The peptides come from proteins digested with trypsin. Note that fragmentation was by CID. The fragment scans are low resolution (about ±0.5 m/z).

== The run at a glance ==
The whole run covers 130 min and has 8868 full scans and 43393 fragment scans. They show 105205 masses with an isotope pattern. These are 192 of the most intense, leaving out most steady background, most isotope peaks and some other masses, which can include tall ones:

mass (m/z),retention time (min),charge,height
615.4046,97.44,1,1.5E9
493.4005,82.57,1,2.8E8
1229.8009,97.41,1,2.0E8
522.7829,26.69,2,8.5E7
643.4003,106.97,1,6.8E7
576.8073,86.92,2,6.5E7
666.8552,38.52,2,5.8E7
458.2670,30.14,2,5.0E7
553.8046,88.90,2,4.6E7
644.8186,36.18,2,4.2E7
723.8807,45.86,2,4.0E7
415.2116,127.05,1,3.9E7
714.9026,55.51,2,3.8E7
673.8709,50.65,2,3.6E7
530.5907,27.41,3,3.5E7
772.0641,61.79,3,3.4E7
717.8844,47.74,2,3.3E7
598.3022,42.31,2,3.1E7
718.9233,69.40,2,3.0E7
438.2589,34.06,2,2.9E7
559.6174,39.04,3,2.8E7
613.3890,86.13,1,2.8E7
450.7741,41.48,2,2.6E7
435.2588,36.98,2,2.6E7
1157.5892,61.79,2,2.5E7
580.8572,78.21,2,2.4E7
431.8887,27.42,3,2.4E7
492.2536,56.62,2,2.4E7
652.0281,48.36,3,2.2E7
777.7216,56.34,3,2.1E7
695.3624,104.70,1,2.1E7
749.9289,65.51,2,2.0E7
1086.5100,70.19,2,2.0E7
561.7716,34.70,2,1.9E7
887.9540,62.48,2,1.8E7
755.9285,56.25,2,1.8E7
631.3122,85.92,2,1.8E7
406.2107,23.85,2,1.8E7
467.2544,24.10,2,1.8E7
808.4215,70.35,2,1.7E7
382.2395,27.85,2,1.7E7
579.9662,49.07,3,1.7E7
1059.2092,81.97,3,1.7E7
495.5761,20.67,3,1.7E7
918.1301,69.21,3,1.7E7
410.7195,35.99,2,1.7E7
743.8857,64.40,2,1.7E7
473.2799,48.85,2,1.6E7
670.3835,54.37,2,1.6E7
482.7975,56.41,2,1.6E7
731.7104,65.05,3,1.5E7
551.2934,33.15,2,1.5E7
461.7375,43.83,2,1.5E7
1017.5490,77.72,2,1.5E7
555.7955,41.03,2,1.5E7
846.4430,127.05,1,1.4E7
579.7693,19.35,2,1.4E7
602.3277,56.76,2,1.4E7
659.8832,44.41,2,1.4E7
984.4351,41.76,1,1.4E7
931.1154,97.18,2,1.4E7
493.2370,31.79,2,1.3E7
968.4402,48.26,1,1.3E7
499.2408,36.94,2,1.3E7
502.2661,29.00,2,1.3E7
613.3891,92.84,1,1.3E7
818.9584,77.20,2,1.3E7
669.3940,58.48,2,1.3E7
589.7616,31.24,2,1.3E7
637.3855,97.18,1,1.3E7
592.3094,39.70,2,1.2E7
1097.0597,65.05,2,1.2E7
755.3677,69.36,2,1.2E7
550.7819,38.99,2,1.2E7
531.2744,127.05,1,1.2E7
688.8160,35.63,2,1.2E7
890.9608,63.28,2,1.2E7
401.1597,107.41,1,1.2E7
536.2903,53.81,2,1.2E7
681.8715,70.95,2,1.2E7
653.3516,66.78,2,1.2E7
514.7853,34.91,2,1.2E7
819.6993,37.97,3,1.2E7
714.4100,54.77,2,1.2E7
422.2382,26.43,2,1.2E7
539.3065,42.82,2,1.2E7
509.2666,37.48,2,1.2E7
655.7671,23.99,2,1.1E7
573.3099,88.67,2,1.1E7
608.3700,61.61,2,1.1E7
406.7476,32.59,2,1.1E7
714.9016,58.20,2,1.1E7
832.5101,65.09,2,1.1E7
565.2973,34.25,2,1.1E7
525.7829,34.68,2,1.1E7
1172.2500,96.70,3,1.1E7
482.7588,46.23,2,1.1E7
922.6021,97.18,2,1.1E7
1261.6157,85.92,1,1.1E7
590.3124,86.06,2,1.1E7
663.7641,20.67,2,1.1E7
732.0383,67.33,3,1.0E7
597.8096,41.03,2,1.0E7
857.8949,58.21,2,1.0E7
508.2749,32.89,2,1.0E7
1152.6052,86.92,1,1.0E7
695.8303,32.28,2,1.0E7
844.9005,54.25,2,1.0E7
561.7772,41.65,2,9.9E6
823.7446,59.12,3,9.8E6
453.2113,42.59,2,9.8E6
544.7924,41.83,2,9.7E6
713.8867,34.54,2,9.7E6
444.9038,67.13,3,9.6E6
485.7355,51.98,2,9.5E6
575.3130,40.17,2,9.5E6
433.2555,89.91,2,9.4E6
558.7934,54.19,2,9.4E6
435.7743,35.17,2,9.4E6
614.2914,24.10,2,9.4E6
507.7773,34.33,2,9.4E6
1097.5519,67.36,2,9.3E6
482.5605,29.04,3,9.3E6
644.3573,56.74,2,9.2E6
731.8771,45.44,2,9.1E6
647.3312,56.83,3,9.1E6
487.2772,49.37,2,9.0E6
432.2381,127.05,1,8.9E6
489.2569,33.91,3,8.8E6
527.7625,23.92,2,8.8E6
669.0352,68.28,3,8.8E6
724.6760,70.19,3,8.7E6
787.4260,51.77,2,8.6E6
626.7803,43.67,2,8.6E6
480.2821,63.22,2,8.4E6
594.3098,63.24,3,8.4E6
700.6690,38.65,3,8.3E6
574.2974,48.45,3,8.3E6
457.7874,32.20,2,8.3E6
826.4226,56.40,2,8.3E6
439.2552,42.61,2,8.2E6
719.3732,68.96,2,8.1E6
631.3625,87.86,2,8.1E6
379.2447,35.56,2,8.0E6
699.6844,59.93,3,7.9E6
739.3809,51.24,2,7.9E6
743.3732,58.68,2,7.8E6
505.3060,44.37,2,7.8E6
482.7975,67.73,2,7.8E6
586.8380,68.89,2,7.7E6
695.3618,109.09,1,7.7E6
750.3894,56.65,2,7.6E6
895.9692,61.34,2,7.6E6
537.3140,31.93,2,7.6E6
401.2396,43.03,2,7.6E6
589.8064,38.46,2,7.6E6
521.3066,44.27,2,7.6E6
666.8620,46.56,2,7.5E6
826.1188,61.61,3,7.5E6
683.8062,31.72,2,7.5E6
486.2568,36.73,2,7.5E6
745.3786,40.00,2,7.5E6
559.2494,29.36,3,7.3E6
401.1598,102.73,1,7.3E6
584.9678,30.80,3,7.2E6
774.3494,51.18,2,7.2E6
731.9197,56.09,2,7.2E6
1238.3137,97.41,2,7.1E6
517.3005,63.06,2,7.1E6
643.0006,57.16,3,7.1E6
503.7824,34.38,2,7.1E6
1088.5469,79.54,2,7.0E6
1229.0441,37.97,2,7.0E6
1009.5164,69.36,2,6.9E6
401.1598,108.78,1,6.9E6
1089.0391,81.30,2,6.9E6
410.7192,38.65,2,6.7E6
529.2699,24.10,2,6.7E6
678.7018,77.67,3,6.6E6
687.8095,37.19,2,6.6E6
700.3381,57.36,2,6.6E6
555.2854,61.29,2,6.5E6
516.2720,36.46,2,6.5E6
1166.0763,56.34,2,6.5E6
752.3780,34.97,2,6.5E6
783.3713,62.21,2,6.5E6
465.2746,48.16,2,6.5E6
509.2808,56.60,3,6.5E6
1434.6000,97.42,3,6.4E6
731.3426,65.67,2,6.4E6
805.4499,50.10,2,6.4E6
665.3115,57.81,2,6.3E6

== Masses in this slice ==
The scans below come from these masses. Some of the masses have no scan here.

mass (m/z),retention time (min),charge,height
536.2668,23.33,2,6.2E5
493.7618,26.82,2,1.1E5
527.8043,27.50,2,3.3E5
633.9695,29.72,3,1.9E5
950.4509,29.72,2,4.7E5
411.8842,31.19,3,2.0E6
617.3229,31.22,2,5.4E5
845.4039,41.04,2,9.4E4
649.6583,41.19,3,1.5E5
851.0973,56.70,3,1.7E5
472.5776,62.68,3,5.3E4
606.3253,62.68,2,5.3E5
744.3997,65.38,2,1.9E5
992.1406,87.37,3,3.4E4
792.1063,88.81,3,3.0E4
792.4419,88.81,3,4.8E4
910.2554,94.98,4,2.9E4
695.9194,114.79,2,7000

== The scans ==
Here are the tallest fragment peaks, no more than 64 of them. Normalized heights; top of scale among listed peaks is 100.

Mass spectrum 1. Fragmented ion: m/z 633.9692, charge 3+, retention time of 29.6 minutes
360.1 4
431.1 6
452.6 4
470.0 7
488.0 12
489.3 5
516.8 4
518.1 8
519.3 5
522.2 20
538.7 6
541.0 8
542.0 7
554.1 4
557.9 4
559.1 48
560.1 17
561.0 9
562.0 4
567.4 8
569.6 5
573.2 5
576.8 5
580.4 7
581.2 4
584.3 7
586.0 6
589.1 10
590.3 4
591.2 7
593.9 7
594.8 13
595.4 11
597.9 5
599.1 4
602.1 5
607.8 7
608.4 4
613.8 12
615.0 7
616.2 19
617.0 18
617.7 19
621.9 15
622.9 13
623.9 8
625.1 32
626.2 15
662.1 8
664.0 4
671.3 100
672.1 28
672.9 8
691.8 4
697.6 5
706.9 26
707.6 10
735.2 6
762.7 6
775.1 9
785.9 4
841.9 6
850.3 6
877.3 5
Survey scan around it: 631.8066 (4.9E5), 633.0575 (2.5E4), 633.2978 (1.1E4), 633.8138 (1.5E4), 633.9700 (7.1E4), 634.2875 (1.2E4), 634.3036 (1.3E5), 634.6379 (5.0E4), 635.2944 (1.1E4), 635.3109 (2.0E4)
Peak labels: y4 = 360.1; y5 = 431.1; y6 = 518.1; y7 = 589.1; y9 = 775.1; y10^2 = 452.6; y12^2 = 538.7; y15^2 = 671.3; y16^2 = 706.9; y19^2 = 850.3; b5 = 488.0; b6 = 559.1; y14-H2O^2 = 613.8; b5-H2O = 470.0; b6 iso1 = 560.1; y7 iso1 = 590.3
Possible identities:
- AEESAAPPAATEGEASAAAAK	high, 99%

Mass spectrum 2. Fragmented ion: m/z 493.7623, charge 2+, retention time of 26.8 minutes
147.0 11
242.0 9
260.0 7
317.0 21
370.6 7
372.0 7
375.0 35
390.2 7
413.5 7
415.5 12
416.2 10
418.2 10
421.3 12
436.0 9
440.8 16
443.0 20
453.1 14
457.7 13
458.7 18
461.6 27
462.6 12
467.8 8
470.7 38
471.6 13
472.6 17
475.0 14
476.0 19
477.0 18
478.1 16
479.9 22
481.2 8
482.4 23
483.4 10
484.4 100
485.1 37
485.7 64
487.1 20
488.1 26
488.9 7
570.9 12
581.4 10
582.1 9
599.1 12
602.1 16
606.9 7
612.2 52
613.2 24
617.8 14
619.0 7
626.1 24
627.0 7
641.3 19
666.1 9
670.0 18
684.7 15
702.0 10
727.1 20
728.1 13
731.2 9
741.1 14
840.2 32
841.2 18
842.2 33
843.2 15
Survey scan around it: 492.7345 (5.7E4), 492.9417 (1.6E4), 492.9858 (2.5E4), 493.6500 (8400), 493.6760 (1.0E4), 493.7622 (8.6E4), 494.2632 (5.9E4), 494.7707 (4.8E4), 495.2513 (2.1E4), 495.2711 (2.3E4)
Peak labels: y1 = 147.0; y3 = 317.0; y4 = 416.2; y6 = 612.2; y7 = 727.1; y8 = 842.2; b3 = 260.0; b4 = 375.0; b6 = 570.9; b7 = 670.0; b8 = 741.1; b9 = 840.2; b3-H2O = 242.0; precursor-H2O^2 = 484.4; y6 iso1 = 613.2; b9 iso1 = 841.2; y8 iso1 = 843.2
Possible identities:
- GSDDPVVAVK	high, 99%

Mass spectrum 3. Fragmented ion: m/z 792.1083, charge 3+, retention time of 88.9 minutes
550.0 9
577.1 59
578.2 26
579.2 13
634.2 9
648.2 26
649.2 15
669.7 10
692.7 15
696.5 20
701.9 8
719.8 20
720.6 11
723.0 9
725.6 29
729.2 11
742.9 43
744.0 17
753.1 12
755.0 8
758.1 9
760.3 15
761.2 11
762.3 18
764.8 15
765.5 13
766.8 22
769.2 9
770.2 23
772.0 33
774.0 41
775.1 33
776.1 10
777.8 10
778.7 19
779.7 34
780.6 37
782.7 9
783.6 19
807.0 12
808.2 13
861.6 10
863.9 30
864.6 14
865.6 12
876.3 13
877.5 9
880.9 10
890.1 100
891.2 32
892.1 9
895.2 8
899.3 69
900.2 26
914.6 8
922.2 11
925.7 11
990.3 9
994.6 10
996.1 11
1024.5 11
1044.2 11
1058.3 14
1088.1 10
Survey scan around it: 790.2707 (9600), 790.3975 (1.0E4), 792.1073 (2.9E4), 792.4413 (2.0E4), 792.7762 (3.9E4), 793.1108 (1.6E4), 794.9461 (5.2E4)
Peak labels: y5 = 577.1; y6 = 648.2; y8 = 890.1; b10 = 1044.2; b16^2 = 742.9; b18^2 = 863.9; b19^2 = 899.3; y5 iso1 = 578.2; y8 iso1 = 891.2
Possible identities:
- IAGFIAETIQGVGGAVELAPGYLK	low, 60%

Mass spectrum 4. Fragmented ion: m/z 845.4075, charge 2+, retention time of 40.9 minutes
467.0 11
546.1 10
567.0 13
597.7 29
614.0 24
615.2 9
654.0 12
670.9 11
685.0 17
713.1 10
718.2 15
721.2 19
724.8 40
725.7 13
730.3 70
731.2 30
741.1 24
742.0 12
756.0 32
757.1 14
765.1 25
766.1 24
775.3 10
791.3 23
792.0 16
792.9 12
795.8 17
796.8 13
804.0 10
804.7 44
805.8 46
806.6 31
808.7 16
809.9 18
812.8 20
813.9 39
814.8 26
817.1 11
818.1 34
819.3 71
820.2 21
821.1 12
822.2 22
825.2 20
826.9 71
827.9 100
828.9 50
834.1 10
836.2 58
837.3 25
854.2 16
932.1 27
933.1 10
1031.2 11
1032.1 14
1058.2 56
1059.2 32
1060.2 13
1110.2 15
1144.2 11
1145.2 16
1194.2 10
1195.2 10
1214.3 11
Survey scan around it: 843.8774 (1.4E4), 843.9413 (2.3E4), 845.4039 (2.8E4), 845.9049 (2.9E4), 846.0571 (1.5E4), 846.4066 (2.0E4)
Peak labels: y5 = 567.0; y6 = 654.0; y7 = 741.1; y8 = 854.2; y10 = 1058.2; y12 = 1214.3; y15^2 = 730.3; b7-H2O = 614.0; b9-H2O = 818.1; precursor-H2O^2 = 836.2; b7-H2O iso1 = 615.2; y7 iso1 = 742.0; y10 iso1 = 1059.2
Possible identities:
- TETGSGVGM[Oxidation]LSSSGLYK	fairly high, 90%

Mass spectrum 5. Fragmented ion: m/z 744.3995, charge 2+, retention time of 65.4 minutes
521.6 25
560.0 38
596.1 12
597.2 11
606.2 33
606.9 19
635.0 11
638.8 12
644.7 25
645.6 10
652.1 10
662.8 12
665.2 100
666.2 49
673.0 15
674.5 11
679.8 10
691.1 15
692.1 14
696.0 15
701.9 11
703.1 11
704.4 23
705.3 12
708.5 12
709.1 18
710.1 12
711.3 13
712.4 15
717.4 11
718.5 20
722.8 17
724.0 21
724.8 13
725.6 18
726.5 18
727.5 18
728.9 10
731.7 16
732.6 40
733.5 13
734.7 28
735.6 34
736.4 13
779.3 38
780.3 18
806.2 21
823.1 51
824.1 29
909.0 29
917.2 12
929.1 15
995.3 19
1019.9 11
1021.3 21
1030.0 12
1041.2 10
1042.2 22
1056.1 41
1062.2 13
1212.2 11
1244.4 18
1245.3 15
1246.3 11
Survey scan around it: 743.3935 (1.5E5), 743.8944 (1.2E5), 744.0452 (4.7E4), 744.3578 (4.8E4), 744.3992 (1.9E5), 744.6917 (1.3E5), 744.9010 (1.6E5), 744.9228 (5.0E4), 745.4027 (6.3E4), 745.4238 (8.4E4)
Peak labels: y6 = 665.2; y7 = 779.3; y11^2 = 606.2; y12^2 = 662.8; b5 = 596.1; b6 = 709.1; b7 = 823.1; b11 = 1244.4; b6-H2O = 691.1; b7-NH3 = 806.2; precursor-H2O^2 = 735.6; y6 iso1 = 666.2; y7 iso1 = 780.3; b7 iso1 = 824.1; b11 iso1 = 1245.3
Possible identities:
- YLFGDLNPPLNPK	high, 99%

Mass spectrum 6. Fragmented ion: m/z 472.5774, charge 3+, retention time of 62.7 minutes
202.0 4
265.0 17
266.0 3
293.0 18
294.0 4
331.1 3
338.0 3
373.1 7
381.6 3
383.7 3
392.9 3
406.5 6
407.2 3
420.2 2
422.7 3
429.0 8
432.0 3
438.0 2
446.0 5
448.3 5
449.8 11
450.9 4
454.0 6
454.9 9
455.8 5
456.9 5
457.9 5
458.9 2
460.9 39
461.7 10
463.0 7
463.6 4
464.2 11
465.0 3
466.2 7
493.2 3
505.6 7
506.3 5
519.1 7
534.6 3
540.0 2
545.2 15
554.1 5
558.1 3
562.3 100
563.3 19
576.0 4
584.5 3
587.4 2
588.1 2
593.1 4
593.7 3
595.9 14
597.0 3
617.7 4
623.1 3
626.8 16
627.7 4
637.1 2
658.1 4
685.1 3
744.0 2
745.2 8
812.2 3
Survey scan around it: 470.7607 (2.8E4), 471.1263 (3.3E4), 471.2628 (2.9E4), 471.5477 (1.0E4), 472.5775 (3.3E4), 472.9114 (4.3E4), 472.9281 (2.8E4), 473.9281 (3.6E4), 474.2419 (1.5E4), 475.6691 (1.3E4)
Peak labels: y9^2 = 562.3; y10^2 = 626.8; b2 = 293.0; a2 = 265.0
Possible identities:
- YELDELVEHLR	fairly high, 85%

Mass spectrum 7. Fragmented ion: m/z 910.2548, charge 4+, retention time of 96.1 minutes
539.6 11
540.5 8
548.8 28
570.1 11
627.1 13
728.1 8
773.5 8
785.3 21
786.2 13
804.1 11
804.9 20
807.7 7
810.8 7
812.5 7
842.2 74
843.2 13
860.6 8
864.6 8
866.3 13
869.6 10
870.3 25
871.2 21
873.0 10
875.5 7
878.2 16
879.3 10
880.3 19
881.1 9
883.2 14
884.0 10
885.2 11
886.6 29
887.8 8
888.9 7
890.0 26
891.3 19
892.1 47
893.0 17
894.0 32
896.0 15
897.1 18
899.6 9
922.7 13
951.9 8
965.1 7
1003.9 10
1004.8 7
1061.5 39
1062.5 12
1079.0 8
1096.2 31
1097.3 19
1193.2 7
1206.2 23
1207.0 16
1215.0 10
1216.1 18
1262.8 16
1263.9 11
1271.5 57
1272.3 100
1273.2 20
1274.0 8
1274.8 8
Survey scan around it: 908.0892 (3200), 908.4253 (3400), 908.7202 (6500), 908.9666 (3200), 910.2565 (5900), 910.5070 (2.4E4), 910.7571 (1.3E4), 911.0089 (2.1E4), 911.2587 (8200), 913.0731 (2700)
Peak labels: y5 = 570.1; y6 = 627.1; y7 = 728.1; y8 = 785.3; y11 = 1096.2; y11^2 = 548.8; y17^2 = 866.3; b23^2 = 1215.0; b24^2 = 1271.5; b27^3 = 951.9; b23-H2O^2 = 1206.2; b24-H2O^2 = 1262.8; y8 iso1 = 786.2; y11 iso1 = 1097.3
Possible identities:
- DSHVPVLAPLPIGFAVFM[Oxidation]VHLATIPITGTGINPAR	very low, 35%

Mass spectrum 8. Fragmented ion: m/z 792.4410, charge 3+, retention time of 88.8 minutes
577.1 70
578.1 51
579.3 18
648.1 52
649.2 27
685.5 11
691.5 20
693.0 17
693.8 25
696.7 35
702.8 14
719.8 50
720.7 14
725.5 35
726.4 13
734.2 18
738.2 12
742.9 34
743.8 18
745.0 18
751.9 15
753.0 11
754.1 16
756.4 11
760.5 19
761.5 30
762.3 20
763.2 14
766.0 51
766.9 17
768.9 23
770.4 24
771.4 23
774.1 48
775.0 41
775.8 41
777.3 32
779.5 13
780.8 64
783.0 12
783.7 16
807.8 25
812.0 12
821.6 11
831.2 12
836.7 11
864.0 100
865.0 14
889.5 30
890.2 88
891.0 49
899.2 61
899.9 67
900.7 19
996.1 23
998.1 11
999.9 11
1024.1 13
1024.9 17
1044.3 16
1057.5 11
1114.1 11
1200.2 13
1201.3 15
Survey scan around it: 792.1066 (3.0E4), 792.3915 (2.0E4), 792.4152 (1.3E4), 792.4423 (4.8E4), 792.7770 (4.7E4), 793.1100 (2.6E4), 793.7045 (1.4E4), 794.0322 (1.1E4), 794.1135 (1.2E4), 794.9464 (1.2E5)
Peak labels: y5 = 577.1; y6 = 648.1; y8 = 890.2; y17^2 = 836.7; b10 = 1044.3; b16^2 = 742.9; b18^2 = 864.0; b19^2 = 899.9; y6 iso1 = 649.2
Possible identities:
- IAGFIAETIQGVGGAVELAPGYLK selected as M+1	fairly high, 90%

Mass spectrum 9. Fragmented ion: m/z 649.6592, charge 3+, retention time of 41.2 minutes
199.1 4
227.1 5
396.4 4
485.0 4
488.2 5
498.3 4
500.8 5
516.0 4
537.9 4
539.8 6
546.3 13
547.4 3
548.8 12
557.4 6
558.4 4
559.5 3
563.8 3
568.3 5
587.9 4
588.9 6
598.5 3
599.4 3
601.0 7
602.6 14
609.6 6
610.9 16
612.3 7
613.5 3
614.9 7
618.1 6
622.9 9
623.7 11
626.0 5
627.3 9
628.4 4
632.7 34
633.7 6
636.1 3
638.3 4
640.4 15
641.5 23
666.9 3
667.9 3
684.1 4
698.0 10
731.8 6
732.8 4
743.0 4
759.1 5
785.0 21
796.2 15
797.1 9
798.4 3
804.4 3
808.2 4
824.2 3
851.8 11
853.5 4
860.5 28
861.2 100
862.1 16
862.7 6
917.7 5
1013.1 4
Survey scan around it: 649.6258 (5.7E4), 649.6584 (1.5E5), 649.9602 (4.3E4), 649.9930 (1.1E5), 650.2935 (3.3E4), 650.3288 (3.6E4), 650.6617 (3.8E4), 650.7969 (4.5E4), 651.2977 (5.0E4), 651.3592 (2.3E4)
Peak labels: y9^2 = 546.3; y10^2 = 602.6; y13^2 = 796.2; y14^2 = 861.2; b2 = 227.1; a2 = 199.1
Possible identities:
- LIEEEELPADQKEEFK	high, 99%

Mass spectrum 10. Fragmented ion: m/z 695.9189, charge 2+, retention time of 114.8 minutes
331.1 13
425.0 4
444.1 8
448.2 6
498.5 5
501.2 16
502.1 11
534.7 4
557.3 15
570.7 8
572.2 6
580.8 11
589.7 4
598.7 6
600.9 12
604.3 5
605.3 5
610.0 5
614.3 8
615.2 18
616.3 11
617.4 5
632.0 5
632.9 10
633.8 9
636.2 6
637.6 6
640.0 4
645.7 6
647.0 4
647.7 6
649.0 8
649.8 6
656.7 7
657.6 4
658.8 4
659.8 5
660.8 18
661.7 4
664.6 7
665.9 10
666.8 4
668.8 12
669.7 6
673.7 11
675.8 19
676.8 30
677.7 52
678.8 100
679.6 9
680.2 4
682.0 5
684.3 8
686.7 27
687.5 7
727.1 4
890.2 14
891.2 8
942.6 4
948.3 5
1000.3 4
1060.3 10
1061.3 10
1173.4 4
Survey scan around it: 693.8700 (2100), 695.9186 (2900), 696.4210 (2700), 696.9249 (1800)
Peak labels: none
Possible identities: not identified

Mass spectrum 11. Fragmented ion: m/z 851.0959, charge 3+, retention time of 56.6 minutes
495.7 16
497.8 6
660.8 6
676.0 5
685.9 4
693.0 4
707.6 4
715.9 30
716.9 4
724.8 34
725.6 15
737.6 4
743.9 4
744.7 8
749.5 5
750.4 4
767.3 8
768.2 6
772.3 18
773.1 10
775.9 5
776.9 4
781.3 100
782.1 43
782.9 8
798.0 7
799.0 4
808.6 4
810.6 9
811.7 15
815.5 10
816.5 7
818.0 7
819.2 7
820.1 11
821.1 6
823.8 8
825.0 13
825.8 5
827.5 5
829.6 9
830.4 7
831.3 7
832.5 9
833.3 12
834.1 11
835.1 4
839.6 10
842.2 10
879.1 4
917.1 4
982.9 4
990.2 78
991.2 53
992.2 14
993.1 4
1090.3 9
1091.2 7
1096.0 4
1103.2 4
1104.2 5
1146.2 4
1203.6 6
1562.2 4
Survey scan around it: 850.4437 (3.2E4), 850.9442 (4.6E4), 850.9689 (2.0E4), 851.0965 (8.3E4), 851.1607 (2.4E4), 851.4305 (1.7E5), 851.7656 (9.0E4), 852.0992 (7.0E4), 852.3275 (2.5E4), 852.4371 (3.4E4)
Peak labels: y9 = 990.2; y9^2 = 495.7; y13^2 = 715.9; y15^2 = 818.0; y17^2 = 917.1; b13^2 = 724.8; b14^2 = 781.3; b20^2 = 1096.0; b14-H2O^2 = 772.3; y9 iso1 = 991.2
Possible identities:
- FFLSHSVVM[Oxidation]GPTEIPSQSTETIK	high, 99%

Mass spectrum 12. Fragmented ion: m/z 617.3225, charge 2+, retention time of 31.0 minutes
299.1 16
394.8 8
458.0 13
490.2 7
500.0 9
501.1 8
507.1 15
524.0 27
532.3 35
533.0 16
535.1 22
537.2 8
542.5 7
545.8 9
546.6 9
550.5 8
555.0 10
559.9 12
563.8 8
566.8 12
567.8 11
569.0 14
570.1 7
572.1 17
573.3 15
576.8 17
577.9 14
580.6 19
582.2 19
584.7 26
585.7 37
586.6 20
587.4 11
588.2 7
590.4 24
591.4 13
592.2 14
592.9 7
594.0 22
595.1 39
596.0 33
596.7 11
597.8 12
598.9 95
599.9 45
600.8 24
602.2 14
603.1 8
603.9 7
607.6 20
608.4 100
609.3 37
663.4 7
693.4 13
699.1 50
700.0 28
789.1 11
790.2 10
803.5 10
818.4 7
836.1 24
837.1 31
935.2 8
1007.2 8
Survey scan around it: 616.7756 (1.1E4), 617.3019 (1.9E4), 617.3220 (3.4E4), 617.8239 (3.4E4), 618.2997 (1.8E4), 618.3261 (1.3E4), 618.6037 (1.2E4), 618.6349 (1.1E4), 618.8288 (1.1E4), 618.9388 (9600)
Peak labels: y4 = 602.2; y5 = 699.1; y6 = 836.1; y7 = 935.2; y8^2 = 532.3; b3 = 299.1; b5 = 535.1; precursor-H2O^2 = 608.4; y4 iso1 = 603.1; y5 iso1 = 700.0
Possible identities:
- GLQVHPYTYR	fairly high, 95%

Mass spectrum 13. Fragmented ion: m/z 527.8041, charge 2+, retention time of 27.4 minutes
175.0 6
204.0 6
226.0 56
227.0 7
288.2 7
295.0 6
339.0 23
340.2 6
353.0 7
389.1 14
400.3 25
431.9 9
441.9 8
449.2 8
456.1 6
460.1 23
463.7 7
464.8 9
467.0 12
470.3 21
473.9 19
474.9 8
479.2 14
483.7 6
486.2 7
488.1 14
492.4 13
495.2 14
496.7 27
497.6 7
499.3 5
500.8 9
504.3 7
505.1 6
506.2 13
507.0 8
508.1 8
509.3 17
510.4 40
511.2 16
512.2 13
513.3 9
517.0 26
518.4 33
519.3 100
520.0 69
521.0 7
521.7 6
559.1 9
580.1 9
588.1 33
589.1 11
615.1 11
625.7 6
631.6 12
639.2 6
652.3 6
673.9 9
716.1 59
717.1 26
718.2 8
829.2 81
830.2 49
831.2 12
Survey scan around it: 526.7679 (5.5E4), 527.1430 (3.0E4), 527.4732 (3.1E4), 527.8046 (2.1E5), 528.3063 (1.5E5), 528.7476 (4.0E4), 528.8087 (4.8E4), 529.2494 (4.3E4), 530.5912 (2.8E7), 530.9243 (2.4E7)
Peak labels: y1 = 175.0; y2 = 288.2; y3 = 389.1; y4 = 517.0; y5 = 588.1; y6 = 716.1; y7 = 829.2; y8^2 = 479.2; b2 = 226.0; b3 = 339.0; b4 = 467.0; precursor-H2O^2 = 518.4; y5 iso1 = 589.1; y6 iso1 = 717.1; y7 iso1 = 830.2
Possible identities:
- PQIQAQTLR	high, 99%

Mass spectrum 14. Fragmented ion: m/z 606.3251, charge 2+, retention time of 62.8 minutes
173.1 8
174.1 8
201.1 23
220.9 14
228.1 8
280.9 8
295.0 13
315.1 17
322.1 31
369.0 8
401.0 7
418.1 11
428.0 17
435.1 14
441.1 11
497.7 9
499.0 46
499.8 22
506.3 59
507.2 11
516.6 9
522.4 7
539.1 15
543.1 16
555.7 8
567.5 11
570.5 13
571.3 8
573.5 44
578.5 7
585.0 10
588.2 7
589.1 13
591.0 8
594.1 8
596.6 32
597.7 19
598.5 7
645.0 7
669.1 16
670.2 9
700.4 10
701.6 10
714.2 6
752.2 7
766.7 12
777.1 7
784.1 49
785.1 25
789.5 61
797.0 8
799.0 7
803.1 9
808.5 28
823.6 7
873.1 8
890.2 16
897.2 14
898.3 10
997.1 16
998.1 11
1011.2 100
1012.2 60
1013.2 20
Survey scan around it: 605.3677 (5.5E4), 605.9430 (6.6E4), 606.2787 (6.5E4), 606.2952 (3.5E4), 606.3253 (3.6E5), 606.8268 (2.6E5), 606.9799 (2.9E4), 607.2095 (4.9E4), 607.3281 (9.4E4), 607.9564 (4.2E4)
Peak labels: y2 = 322.1; y3 = 435.1; y5 = 669.1; y6 = 784.1; y7 = 897.2; y8 = 1011.2; y9^2 = 555.7; b2 = 201.1; b3 = 315.1; b4 = 428.0; b5 = 543.1; b7 = 777.1; b8 = 890.2; y3-NH3 = 418.1; a2 = 173.1; y8^2 or y4 = 506.3; y5 iso1 = 670.2; y6 iso1 = 785.1; y7 iso1 = 898.3; y8 iso1 = 1012.2
Possible identities:
- TVNLDYALFR	high, 99%

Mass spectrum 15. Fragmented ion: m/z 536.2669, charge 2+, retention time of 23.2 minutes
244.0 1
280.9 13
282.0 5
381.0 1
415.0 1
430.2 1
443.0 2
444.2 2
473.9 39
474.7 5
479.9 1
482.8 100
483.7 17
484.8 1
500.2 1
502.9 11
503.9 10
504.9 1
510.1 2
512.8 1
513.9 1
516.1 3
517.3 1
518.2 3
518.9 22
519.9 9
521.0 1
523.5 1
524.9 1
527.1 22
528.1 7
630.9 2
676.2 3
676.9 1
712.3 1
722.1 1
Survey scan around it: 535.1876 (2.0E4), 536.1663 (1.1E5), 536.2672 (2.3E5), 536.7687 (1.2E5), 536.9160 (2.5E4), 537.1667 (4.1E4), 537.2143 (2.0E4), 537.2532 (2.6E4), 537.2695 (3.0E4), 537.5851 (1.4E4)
Peak labels: none
Possible identities: unidentified

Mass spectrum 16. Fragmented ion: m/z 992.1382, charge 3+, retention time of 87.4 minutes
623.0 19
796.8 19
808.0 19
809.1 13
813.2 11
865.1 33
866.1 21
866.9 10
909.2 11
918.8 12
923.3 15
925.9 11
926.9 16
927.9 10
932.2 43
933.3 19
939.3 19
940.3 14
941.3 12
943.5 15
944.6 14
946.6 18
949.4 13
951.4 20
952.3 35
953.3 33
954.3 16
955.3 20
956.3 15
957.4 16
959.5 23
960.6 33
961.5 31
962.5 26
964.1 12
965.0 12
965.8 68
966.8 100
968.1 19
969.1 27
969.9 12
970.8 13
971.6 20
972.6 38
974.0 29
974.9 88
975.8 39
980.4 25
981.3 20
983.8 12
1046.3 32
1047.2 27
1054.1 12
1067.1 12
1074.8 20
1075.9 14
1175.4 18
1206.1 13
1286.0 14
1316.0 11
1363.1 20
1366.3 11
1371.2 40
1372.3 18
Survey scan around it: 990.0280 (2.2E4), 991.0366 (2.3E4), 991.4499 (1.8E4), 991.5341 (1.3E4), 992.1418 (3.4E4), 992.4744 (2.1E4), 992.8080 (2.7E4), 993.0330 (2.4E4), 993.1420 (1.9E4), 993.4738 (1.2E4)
Peak labels: y9 = 865.1; b25^2 = 1286.0; b27^2 = 1371.2; y9 iso1 = 866.1
Possible identities:
- N[Deamidated]M[Oxidation]ITGTSQADC[Carbamidomethyl]AVLIIDSTTGGFEAGISK	low, 40%
- NM[Oxidation]ITGTSQ[Deamidated]ADC[Carbamidomethyl]AVLIIDSTTGGFEAGISK	very low, 20%

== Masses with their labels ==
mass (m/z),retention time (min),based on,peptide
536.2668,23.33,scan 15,unknown
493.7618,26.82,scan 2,GSDDPVVAVK
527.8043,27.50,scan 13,PQIQAQTLR
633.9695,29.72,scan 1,AEESAAPPAATEGEASAAAAK
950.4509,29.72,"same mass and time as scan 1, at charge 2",AEESAAPPAATEGEASAAAAK
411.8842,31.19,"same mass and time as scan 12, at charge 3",GLQVHPYTYR
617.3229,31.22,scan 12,GLQVHPYTYR
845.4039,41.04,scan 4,TETGSGVGM[Oxidation]LSSSGLYK
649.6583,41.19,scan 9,LIEEEELPADQKEEFK
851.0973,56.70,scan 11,FFLSHSVVM[Oxidation]GPTEIPSQSTETIK
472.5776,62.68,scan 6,YELDELVEHLR
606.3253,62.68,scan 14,TVNLDYALFR
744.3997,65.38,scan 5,YLFGDLNPPLNPK
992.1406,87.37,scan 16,N[Deamidated]M[Oxidation]ITGTSQADC[Carbamidomethyl]AVLIIDSTTGGFEAGISK (only a guess)
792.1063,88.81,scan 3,IAGFIAETIQGVGGAVELAPGYLK (uncertain)
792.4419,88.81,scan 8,IAGFIAETIQGVGGAVELAPGYLK selected as M+1
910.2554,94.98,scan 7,DSHVPVLAPLPIGFAVFM[Oxidation]VHLATIPITGTGINPAR (only a guess)
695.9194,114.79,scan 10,unknown